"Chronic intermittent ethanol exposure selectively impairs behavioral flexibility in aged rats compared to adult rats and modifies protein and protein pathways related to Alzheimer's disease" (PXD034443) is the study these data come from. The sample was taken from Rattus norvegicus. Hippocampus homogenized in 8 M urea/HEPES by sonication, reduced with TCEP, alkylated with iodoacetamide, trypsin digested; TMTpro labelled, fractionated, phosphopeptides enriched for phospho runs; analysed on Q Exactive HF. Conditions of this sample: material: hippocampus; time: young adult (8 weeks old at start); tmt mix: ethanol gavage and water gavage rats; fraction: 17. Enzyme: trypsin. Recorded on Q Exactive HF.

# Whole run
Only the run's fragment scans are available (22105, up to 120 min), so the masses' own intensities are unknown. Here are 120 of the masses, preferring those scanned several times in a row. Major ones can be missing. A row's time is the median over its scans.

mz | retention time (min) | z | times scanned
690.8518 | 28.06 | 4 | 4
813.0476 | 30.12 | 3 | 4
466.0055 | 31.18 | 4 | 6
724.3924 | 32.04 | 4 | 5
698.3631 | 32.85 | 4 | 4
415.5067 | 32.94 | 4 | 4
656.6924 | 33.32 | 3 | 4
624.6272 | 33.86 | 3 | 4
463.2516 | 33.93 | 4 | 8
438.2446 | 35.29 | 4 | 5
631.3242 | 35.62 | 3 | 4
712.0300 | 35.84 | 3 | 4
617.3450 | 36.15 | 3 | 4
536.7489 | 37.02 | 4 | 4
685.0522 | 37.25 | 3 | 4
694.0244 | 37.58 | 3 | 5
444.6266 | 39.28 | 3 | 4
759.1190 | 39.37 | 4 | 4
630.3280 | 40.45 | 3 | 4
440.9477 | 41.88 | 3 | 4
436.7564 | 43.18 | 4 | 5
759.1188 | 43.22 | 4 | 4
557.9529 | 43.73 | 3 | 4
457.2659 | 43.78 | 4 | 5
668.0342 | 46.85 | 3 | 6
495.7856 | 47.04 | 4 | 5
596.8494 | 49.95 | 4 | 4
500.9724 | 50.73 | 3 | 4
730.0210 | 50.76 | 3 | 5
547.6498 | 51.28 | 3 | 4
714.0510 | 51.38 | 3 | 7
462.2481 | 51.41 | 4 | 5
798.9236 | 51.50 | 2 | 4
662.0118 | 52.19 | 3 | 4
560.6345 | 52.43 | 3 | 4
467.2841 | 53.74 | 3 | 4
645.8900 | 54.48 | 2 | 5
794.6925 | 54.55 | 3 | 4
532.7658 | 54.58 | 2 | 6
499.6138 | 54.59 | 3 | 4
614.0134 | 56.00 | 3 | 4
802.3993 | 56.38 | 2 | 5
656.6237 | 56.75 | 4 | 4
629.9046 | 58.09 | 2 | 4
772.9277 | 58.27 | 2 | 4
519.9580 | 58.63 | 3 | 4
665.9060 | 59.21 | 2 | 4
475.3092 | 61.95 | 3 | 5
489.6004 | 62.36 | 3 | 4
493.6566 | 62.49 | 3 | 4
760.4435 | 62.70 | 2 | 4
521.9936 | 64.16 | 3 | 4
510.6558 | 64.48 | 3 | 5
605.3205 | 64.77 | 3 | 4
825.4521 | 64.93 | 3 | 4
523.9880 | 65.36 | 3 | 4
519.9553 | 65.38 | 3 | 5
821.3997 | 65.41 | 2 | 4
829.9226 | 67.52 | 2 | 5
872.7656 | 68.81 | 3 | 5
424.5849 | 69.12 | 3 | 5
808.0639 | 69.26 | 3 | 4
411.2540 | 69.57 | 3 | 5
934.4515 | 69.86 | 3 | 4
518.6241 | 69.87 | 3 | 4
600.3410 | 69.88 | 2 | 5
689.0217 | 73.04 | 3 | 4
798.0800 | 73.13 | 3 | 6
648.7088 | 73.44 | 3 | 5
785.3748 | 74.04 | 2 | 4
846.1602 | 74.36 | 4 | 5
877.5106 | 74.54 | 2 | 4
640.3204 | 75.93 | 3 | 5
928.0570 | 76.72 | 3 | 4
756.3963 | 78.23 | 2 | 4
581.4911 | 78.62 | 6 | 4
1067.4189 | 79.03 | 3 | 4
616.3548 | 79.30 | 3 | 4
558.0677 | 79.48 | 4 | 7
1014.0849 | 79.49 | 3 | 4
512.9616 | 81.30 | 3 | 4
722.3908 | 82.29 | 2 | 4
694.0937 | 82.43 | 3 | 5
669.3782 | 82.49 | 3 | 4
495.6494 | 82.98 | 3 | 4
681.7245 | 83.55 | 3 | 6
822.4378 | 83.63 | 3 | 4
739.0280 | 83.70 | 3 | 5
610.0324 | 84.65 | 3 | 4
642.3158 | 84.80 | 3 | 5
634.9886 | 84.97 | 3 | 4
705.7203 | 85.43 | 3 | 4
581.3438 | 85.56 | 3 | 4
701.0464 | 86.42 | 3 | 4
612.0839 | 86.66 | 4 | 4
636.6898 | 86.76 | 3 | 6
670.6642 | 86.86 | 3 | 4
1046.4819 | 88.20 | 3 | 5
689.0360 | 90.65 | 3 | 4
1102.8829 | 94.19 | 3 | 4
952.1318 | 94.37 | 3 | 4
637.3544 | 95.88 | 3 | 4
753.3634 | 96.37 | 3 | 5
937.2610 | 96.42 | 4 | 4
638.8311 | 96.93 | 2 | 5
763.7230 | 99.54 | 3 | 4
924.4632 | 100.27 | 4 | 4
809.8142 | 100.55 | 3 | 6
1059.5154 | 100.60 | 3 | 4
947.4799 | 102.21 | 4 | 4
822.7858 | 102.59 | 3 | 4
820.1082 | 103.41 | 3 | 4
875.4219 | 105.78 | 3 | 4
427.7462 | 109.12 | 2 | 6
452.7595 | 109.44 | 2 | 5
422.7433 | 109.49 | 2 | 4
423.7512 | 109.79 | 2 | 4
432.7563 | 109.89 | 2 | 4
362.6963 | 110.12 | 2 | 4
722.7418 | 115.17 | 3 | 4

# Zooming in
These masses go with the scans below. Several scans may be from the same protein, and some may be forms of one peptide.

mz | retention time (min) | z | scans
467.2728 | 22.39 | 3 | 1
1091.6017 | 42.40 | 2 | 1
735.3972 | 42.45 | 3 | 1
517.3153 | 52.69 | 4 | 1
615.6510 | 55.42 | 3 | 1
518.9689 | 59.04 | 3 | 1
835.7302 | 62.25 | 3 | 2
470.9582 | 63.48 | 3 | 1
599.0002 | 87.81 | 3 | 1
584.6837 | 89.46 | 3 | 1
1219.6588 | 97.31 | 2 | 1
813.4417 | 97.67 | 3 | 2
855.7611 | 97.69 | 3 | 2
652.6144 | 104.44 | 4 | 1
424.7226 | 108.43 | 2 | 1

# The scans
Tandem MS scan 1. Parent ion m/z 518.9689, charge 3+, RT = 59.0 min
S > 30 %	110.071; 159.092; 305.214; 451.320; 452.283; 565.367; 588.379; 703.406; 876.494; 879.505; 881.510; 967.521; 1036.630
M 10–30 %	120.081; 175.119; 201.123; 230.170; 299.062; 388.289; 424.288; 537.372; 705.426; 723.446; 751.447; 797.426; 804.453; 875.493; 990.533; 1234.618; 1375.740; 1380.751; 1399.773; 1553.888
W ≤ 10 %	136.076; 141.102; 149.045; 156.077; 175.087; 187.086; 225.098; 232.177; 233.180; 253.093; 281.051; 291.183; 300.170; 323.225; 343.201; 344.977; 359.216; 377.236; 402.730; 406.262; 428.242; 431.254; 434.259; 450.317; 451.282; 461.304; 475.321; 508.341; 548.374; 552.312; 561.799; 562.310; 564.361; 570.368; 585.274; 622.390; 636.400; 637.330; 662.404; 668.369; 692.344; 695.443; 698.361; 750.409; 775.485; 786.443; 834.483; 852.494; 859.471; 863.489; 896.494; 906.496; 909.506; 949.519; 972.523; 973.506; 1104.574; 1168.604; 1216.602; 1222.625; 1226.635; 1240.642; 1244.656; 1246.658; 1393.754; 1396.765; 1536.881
Assignment: [+304.2071]-FIWTN[+0.9840]HK[+304.2071]
Estimated confidence: secure, 99%
Other candidates: nothing close
Source protein: NADH dehydrogenase [ubiquinone] 1 alpha subcomplex subunit 12 (Ndufa12, F1LXA0)
Ion assignments:
y1 451.320
y2 588.379
y3 703.406
y4 804.453
y4++ 402.730
y5 990.533
y6++ 552.312
b1 452.283
b2 565.367
b3 751.447
b4 852.494
b5 967.521
b6 1104.574
y2-H2O 570.368
y4-H2O 786.443
y5-H2O 972.523
y5-NH3 973.506
b4-H2O 834.483
b5-H2O 949.519
a1 424.288
a2 537.372
a3 723.446
int(N[+0.9840]H-CO) 225.098
int(N[+0.9840]H) 253.093
int(IW) 300.170
Imm-H 110.071
Imm-F 120.081
Imm-W 159.092
intact tag 305.214

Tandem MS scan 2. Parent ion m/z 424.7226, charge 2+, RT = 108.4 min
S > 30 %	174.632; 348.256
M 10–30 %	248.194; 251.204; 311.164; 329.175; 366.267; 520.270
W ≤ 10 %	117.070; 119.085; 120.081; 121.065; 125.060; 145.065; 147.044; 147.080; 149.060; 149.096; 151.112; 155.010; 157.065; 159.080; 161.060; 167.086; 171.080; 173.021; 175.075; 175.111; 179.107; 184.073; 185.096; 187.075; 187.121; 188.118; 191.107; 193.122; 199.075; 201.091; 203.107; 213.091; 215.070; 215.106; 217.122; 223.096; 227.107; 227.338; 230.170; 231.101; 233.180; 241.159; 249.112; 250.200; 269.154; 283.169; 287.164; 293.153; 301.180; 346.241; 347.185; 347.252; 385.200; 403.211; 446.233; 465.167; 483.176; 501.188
Assignment: unidentified

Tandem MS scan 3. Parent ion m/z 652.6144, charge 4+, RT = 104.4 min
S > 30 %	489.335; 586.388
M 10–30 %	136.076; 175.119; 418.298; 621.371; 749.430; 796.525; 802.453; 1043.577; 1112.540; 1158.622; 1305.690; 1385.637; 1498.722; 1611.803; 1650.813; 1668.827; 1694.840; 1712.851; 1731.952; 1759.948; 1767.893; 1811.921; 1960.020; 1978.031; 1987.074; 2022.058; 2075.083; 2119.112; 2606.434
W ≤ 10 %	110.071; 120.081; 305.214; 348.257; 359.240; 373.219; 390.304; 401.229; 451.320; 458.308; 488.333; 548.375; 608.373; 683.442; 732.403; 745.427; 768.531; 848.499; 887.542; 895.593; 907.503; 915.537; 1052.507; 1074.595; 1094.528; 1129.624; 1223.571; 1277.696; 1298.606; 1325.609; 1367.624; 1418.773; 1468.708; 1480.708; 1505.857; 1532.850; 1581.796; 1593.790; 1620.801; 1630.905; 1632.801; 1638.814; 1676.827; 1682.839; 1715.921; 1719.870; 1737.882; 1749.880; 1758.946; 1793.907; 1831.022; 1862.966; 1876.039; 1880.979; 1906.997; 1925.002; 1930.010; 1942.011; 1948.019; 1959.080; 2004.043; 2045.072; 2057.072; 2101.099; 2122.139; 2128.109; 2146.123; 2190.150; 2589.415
Assignment: [+304.2071]-LAPPLVTLLSGEPEVQYVALR with a calcium ion in place of two protons (+37.947 Da) (unlocalised)
Estimated confidence: probable, 90%
Other candidates: nothing close
Source protein: AP-2 complex subunit beta (Ap2b1, P62944)
Ion assignments:
y1 175.119
y3 359.240
y4 458.308
y5 621.371
y6 749.430
y7 848.499
y9 1074.595
y11 1298.606
y12 1385.637
y13 1498.722
y14 1611.803
y15 1712.851
y16 1811.921
y17 1925.002
y18 2022.058
y19 2119.112
y20 2190.150
b1 418.298
b2 489.335
b3 586.388
b4 683.442
b5 796.525
b6 895.593
b13 1630.905
b14 1759.948
b16 1987.074
y6-NH3 732.403
y10-H2O 1223.571
y12-H2O 1367.624
y13-H2O 1480.708
y14-H2O 1593.790
y15-H2O 1694.840
y16-H2O 1793.907
y17-H2O 1906.997
y18-H2O 2004.043
y19-H2O 2101.099
a1 390.304
a5 768.531
a14 1731.952
a16 1959.080
Imm-Y 136.076
intact tag 305.214

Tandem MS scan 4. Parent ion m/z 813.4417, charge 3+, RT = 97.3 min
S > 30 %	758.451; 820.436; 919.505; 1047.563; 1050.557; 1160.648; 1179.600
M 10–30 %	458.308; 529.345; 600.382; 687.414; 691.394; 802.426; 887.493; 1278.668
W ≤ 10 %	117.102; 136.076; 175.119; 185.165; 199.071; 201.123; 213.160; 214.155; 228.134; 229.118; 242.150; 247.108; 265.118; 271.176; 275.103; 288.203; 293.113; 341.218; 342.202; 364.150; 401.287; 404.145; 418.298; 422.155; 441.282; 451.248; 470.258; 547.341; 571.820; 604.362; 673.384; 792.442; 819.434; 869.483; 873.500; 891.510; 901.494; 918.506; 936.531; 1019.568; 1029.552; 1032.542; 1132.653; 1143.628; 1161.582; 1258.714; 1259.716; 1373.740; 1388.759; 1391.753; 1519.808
Assignment: [+304.2071]-LEGSEVQLVEYEASAAGLIR
Estimated confidence: secure, 99%
Other candidates: nothing close
Source protein: Dipeptidyl peptidase 3 (Dpp3, O55096)
Ion assignments:
y1 175.119
y2 288.203
y3 401.287
y4 458.308
y5 529.345
y6 600.382
y7 687.414
y8 758.451
y9 887.493
y10 1050.557
y11 1179.600
y12 1278.668
y13 1391.753
y14 1519.808
b1 418.298
b2 547.341
b3 604.362
b4 691.394
b5 820.436
b6 919.505
b7 1047.563
b8 1160.648
b9 1259.716
b10 1388.759
y2-NH3 271.176
y4-NH3 441.282
y9-H2O 869.483
y10-H2O 1032.542
y11-H2O 1161.582
y13-H2O 1373.740
b4-H2O 673.384
b5-H2O 802.426
b6-H2O 901.494
b7-H2O 1029.552
b8-NH3 1143.628
a5 792.442
a6 891.510
a7 1019.568
a8 1132.653
int(LV-CO) 185.165
int(EV-CO) 201.123
int(LV) 213.160
int(QL-CO) 214.155
int(VQ) 228.134
int(EV) 229.118
int(QL) 242.150
int(EY-CO) 265.118
int(EY-H2O) 275.103
int(EY) 293.113
int(VQL) 341.218
int(LVE) 342.202
int(YEA) 364.150
int(EYE-H2O) 404.145
int(EYE) 422.155
int(EVQL) 470.258
Imm-Y 136.076

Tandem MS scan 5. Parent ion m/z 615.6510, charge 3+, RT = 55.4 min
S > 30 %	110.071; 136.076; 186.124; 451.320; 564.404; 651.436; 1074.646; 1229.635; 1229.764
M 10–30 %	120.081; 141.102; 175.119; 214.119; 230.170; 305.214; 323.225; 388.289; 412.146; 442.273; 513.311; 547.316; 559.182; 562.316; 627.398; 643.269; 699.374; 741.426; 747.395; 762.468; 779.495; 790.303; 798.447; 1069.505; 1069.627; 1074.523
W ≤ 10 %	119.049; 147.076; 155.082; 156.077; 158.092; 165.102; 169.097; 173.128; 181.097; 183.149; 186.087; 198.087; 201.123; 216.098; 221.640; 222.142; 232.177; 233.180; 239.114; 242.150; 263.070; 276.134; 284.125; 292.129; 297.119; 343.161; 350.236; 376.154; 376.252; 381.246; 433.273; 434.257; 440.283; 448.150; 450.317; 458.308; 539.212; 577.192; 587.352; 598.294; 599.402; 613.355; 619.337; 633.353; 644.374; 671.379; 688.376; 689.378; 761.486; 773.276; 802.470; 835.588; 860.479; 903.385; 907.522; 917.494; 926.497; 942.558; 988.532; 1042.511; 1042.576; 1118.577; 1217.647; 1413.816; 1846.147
Assignment: NVEGQDM[+15.9949]LYQSLK[+304.2071]
Estimated confidence: secure, 99%
Other candidates: nothing close
Source protein: AP-2 complex subunit beta (Ap2b1, P62944)
Ion assignments:
y1 451.320
y2 564.404
y3 651.436
y4 779.495
y5 942.558
b2 214.119
b3 343.161
b6 643.269
b7 790.303
b8 903.385
y4-H2O 761.486
y4-NH3 762.468
y4-H2O++ 381.246
b7-NH3 773.276
a2 186.124
int(DM[+15.9949]L) 376.154
int(GQDM[+15.9949]) 448.150
Imm-Y 136.076
intact tag 305.214

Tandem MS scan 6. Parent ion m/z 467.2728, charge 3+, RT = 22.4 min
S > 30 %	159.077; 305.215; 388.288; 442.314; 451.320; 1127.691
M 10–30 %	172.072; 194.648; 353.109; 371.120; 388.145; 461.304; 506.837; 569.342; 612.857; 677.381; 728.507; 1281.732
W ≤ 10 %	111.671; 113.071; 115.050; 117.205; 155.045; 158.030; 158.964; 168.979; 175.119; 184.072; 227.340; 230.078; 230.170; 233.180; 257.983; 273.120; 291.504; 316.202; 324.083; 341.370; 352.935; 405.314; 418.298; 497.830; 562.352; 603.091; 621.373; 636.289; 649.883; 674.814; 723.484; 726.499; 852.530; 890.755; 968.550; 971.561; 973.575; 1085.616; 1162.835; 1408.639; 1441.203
Assignment: TGNDEK[+304.2071]K[+304.2071]
Estimated confidence: secure, 99%
Other candidates: nothing close
Source protein: Microtubule-associated protein tau (Mapt, P19332)
Ion assignments:
y1 451.320
y2++ 442.314
y3++ 506.837
y4 1127.691
y5++ 621.373
y6++ 649.883
b2 159.077
b3 273.120
b4 388.145
y3-H2O++ 497.830
y5-NH3++ 612.857
y6-NH3 1281.732
b4-NH3 371.120
int(GN) 172.072
int(ND) 230.078
int(EK[+304.2071]) 562.352
int(DEK[+304.2071]) 677.381
intact tag 305.215

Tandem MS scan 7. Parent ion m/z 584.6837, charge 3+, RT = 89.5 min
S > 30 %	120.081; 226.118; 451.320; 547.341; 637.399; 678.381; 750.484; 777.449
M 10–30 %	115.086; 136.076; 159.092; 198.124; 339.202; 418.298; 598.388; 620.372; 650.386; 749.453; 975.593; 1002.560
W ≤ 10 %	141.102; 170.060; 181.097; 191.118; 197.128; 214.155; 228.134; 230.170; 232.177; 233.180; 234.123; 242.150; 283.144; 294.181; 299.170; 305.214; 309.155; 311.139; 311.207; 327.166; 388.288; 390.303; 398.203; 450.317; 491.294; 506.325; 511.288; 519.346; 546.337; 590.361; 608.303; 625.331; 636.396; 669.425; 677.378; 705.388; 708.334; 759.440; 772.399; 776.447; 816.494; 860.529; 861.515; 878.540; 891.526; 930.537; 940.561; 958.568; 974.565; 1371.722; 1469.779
Assignment: [+304.2071]-LEMVPQIWK[+304.2071]
Estimated confidence: secure, 99%
Other candidates: nothing close
Source protein: Small ribosomal subunit protein mS39 (Ptcd3, A0A8I6ANU2)
Ion assignments:
y1 451.320
y2 637.399
y3 750.484
y4 878.540
y5 975.593
b1 418.298
b2 547.341
b3 678.381
b4 777.449
b6 1002.560
y2-NH3 620.372
y4-H2O 860.529
y4-NH3 861.515
y5-NH3 958.568
b4-H2O 759.440
a1 390.303
a2 519.346
a3 650.386
a4 749.453
a6 974.565
int(VP) 197.128
int(PQ-CO) 198.124
int(QI-CO) 214.155
int(PQ) 226.118
int(QI) 242.150
int(PQI) 339.202
Imm-W 159.092
intact tag 305.214

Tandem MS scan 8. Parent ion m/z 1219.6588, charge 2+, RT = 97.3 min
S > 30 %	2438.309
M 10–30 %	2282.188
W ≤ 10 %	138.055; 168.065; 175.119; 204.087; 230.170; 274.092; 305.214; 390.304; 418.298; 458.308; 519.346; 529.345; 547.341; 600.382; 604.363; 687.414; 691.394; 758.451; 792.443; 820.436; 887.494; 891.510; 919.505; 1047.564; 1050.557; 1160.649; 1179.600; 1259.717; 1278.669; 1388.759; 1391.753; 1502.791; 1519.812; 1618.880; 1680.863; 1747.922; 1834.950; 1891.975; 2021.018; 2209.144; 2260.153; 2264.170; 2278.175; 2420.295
The same neutral mass as scan 4, in a different charge state and at about the same time. Shared peaks include scan 4's y7, y8, y9, y10, y11, y12, y13 and y14.
Assignment: [+304.2071]-LEGSEVQLVEYEASAAGLIR
Estimated confidence: secure, 99%
Other candidates: nothing close
Source protein: Dipeptidyl peptidase 3 (Dpp3, O55096)
Ion assignments:
y1 175.119
y4 458.308
y5 529.345
y6 600.382
y7 687.414
y8 758.451
y9 887.494
y10 1050.557
y11 1179.600
y12 1278.669
y13 1391.753
y14 1519.812
y15 1618.880
y16 1747.922
y17 1834.950
y18 1891.975
y19 2021.018
b1 418.298
b2 547.341
b3 604.363
b4 691.394
b5 820.436
b6 919.505
b7 1047.564
b8 1160.649
b9 1259.717
b10 1388.759
b12 1680.863
y14-NH3 1502.791
a1 390.304
a2 519.346
a5 792.443
a6 891.510
p 2438.309
intact tag 305.214

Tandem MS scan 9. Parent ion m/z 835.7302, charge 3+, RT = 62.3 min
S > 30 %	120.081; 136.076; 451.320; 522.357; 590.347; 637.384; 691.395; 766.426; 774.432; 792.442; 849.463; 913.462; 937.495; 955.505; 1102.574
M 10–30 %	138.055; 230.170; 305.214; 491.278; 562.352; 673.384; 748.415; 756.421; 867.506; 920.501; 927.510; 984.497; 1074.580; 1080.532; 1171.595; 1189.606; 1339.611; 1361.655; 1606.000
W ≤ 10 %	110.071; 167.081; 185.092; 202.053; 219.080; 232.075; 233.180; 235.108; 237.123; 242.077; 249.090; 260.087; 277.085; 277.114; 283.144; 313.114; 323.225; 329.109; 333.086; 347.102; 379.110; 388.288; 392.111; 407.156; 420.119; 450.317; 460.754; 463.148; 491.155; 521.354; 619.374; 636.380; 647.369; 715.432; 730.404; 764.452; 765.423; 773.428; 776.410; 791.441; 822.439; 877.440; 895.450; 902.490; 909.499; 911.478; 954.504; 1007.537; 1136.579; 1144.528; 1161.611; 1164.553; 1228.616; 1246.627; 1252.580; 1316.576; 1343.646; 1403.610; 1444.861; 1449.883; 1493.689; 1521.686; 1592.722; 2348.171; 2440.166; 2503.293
Assignment: [+304.2071]-EGVTTYFSGDC[+57.0215]AM[+15.9949]EDAK[+304.2071]
Estimated confidence: secure, 99%
Other candidates: nothing close
Source protein: Dipeptidyl peptidase 3 (Dpp3, O55096)
Ion assignments:
y1 451.320
y2 522.357
y3 637.384
y4 766.426
y5 913.462
y6 984.497
y7 1144.528
y9 1316.576
y10 1403.610
b2 491.278
b3 590.347
b4 691.395
b5 792.442
b6 955.505
b7 1102.574
b8 1189.606
b9 1246.627
b10 1361.655
b11 1521.686
b12 1592.722
y3-H2O 619.374
y4-H2O 748.415
y5-CH4SO 849.463
y5-H2O 895.450
y6-CH4SO 920.501
y7-CH4SO 1080.532
y9-CH4SO 1252.580
y10-CH4SO 1339.611
b4-H2O 673.384
b5-H2O 774.432
b6-H2O 937.495
b8-H2O 1171.595
b9-H2O 1228.616
b10-H2O 1343.646
a3 562.352
a5 764.452
a6 927.510
a7 1074.580
a8 1161.611
a11 1493.689
int(AM[+15.9949]) 219.080
int(C[+57.0215]A) 232.075
int(FS) 235.108
int(SGD-H2O) 242.077
int(M[+15.9949]E-CO) 249.090
int(SGD) 260.087
int(M[+15.9949]E) 277.085
int(GDC[+57.0215]) 333.086
int(DC[+57.0215]A) 347.102
int(C[+57.0215]AM[+15.9949]) 379.110
int(M[+15.9949]ED) 392.111
int(FSGD) 407.156
int(SGDC[+57.0215]) 420.119
int(AM[+15.9949]ED) 463.148
Imm-F 120.081
Imm-Y 136.076
intact tag 305.214

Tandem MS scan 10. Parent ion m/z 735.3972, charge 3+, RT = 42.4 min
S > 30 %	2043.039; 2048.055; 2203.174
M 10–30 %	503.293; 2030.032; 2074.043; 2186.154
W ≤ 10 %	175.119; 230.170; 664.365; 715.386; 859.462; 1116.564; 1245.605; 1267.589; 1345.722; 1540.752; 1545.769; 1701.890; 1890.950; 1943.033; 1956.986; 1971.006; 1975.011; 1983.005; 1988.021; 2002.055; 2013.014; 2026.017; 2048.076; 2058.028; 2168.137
Assignment: [+304.2071]-AK[+304.2071]EEQELQDIQSR and a sodium ion in place of a proton (+21.982 Da), position not fixed by the fragments
Estimated confidence: favoured, 75%
Other candidates: nothing close
Source protein: Glycoprotein m6b (Gpm6b, A0A0G2JZB8), if the peptide is right
Ion assignments:
y1 175.119
y4 503.293
y7 859.462
y9 1116.564
y10 1267.589
b6 1345.722
b9 1701.890
b11 1943.033
b6-H2O++ 664.365

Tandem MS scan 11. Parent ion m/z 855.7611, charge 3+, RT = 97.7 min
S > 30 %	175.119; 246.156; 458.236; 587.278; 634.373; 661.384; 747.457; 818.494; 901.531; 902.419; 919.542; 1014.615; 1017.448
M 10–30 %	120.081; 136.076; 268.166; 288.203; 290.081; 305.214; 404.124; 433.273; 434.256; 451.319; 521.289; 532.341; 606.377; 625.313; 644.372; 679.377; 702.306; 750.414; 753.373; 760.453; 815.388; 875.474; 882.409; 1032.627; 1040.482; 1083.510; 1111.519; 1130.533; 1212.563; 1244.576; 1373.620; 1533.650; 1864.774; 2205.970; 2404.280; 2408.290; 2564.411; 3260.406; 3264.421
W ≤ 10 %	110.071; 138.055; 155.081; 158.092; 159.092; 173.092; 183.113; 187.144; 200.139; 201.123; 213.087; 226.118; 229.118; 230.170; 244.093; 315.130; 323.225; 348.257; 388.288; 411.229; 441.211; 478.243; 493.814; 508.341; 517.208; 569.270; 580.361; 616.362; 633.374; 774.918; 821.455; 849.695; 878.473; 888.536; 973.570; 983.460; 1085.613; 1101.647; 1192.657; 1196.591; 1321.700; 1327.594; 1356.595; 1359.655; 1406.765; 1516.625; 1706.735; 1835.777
Assignment: [+304.2071]-ESIIATLC[+57.0215]ENLDSLDEPDAR
Estimated confidence: secure, 99%
Other candidates: nothing close
Source protein: AP-2 complex subunit beta (Ap2b1, P62944)
Ion assignments:
y1 175.119
y2 246.156
y4 458.236
y5 587.278
y6 702.306
y7 815.388
y8 902.419
y9 1017.448
y10 1130.533
y11 1244.576
y12 1373.620
y13 1533.650
b1 434.256
b2 521.289
b3 634.373
b4 747.457
b5 818.494
b6 919.542
b7 1032.627
b8 1192.657
b9 1321.700
y1-NH3 158.092
y4-NH3 441.211
y5-H2O 569.270
y12-NH3 1356.595
y13-NH3 1516.625
b3-H2O 616.362
b6-H2O 901.531
b7-H2O 1014.615
a3 606.377
int(AT-H2O) 155.081
int(AT) 173.092
int(SI-H2O) 183.113
int(SI) 201.123
int(PD) 213.087
int(LD) 229.118
int(EN) 244.093
int(C[+57.0215]E) 290.081
int(C[+57.0215]EN) 404.124
int(LC[+57.0215]EN) 517.208
intact tag 305.214

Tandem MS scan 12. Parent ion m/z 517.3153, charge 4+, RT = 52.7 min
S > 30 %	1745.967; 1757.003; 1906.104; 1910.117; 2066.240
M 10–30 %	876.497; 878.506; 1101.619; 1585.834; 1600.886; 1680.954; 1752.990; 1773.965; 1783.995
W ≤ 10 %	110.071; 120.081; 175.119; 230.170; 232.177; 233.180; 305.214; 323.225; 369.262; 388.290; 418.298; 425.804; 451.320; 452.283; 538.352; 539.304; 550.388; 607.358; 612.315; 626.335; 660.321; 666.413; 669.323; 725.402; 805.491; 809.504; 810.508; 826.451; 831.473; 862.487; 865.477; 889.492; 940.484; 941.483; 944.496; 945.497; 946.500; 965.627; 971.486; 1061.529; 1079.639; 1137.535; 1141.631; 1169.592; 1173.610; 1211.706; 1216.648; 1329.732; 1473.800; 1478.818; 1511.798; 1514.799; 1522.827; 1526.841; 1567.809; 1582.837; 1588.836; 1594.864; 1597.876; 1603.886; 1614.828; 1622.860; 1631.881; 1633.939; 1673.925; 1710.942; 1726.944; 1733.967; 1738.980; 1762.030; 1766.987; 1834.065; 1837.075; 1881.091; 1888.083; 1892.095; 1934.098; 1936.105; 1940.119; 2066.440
Assignment: [+304.2071]-K[+304.2071]LDLSNVQSK[+304.2071] with a sodium ion in place of a proton (+21.982 Da) (unlocalised)
Estimated confidence: uncertain, 40%
Other candidates: nothing close
Source protein: Microtubule-associated protein tau (Mapt, P19332), if the peptide is right
Ion assignments:
y1 451.320
y2 538.352
y3 666.413
y7 1079.639
y8 1216.648
y9 1329.732
b1++ 369.262
b2++ 425.804
p 2066.240
intact tag 305.214

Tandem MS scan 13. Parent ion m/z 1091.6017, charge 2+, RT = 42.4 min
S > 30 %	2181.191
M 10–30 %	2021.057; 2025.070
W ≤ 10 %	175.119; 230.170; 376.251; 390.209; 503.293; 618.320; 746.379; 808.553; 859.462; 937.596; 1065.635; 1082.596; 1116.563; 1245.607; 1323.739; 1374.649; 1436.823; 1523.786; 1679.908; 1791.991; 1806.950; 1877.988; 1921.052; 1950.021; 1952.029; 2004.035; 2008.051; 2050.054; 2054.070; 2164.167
Assignment: [+304.2071]-AK[+304.2071]EEQELQDIQSR
Estimated confidence: secure, 99%
Other candidates: nothing close
Source protein: Glycoprotein m6b (Gpm6b, A0A0G2JZB8)
Ion assignments:
y1 175.119
y3 390.209
y4 503.293
y5 618.320
y6 746.379
y7 859.462
y9 1116.563
y10 1245.607
y11 1374.649
y12 1806.950
b1 376.251
b2 808.553
b3 937.596
b6 1323.739
b7 1436.823
b9 1679.908
b11 1921.052
p-H2O++ 1082.596

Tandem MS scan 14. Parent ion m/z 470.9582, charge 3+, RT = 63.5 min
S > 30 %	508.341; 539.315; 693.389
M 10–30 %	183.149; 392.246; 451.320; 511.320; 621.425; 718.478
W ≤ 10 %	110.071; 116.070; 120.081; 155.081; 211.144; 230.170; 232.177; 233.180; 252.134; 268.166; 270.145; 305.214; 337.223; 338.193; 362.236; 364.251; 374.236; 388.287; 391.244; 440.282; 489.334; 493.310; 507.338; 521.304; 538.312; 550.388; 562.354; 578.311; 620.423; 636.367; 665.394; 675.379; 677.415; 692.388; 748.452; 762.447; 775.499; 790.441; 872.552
Assignment: [+304.2071]-SFPGPLGK[+304.2071]
Estimated confidence: secure, 99%
Other candidates: nothing close
Source protein: Protein transport protein sec16 (Sec16a, A0A8I5ZTA3)
Ion assignments:
y1 451.320
y2 508.341
y3 621.425
y4 718.478
y5 775.499
y6 872.552
b1 392.246
b2 539.315
b3 636.367
b4 693.389
b5 790.441
b2-H2O 521.304
b4-H2O 675.379
a1 364.251
a2 511.320
a4 665.394
a5 762.447
int(PG) 155.081
int(PL-CO) 183.149
int(PL) 211.144
int(PGP) 252.134
int(GPL) 268.166
Imm-F 120.081
intact tag 305.214

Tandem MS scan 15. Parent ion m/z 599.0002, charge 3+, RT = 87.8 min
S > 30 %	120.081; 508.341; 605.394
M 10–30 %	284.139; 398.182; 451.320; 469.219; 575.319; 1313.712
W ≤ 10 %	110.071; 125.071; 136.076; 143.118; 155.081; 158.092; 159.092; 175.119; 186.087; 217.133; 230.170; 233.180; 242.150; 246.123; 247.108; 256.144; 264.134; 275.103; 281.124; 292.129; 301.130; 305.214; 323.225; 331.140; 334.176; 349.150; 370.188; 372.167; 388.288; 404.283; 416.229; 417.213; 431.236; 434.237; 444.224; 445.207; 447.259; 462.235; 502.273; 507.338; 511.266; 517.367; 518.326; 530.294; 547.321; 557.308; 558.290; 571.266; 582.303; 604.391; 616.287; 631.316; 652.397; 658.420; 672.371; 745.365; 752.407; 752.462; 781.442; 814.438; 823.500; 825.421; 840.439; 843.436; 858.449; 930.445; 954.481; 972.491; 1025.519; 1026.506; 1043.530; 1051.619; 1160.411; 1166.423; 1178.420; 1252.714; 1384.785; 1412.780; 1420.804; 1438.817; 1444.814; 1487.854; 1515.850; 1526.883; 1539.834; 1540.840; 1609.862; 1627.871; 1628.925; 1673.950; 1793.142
Assignment: QYGIIPWNAFPGK[+304.2071]
Estimated confidence: secure, 99%
Other candidates: nothing close
Source protein: Glycoprotein m6b (Gpm6b, A0A0G2JZB8)
Ion assignments:
y1 451.320
y2 508.341
y3 605.394
y4 752.462
y5 823.500
b2 292.129
b3 349.150
b4 462.235
b5 575.319
b6 672.371
b7 858.449
b8 972.491
b9 1043.530
b2-NH3 275.103
b3-H2O 331.140
b4-H2O 444.224
b4-NH3 445.207
b5-H2O 557.308
b5-NH3 558.290
b7-H2O 840.439
b8-H2O 954.481
b9-H2O 1025.519
b9-NH3 1026.506
a2 264.134
a4 434.237
a5 547.321
int(PG) 155.081
int(NA-CO) 158.092
int(NA) 186.087
int(PW-CO) 256.144
int(PW) 284.139
int(WN) 301.130
int(YGI) 334.176
int(WNA) 372.167
int(PWN) 398.182
int(YGII) 447.259
int(PWNA) 469.219
int(IPWN) 511.266
int(PWNAF) 616.287
Imm-F 120.081
Imm-Y 136.076
Imm-W 159.092
intact tag 305.214

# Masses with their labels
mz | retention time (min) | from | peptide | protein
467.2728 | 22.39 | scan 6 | TGNDEK[+304.2071]K[+304.2071] | Mapt
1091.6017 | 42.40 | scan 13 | [+304.2071]-AK[+304.2071]EEQELQDIQSR | Gpm6b
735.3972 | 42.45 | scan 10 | [+304.2071]-AK[+304.2071]EEQELQDIQSR plus a sodium ion in place of a proton (+21.982 Da), site not determined (uncertain) | Gpm6b, if the peptide is right
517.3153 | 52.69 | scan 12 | [+304.2071]-K[+304.2071]LDLSNVQSK[+304.2071] plus a sodium ion in place of a proton (+21.982 Da), site not determined (only a guess) | Mapt, if the peptide is right
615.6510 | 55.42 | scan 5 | NVEGQDM[+15.9949]LYQSLK[+304.2071] | Ap2b1
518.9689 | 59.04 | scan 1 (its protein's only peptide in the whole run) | [+304.2071]-FIWTN[+0.9840]HK[+304.2071] | Ndufa12 (rests on one peptide)
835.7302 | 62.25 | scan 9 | [+304.2071]-EGVTTYFSGDC[+57.0215]AM[+15.9949]EDAK[+304.2071] | Dpp3
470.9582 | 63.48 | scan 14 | [+304.2071]-SFPGPLGK[+304.2071] | Sec16a
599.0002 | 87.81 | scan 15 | QYGIIPWNAFPGK[+304.2071] | Gpm6b
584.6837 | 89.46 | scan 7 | [+304.2071]-LEMVPQIWK[+304.2071] | Ptcd3
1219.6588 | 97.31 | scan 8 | [+304.2071]-LEGSEVQLVEYEASAAGLIR | Dpp3
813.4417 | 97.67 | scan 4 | [+304.2071]-LEGSEVQLVEYEASAAGLIR | Dpp3
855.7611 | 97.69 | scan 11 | [+304.2071]-ESIIATLC[+57.0215]ENLDSLDEPDAR | Ap2b1
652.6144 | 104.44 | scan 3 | [+304.2071]-LAPPLVTLLSGEPEVQYVALR + a calcium ion in place of two protons (+37.947 Da) (site open) | Ap2b1
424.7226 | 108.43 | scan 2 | unassigned | -

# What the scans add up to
- Scans 3, 5 and 11: 3 peptides of AP-2 complex subunit beta (Ap2b1, P62944). These scans cover residues 284-304, 426-445 and 880-892 of its 937 residues.
- Scans 4, 8 and 9: 2 peptides of Dipeptidyl peptidase 3 (Dpp3, O55096). These scans cover residues 166-182 and 679-698 of its 738 residues.
- Scans 13 and 15: 2 peptides of Glycoprotein m6b (Gpm6b, A0A0G2JZB8). These scans cover residues 231-243 and 307-319 of its 328 residues. Scan 10 may belong here too.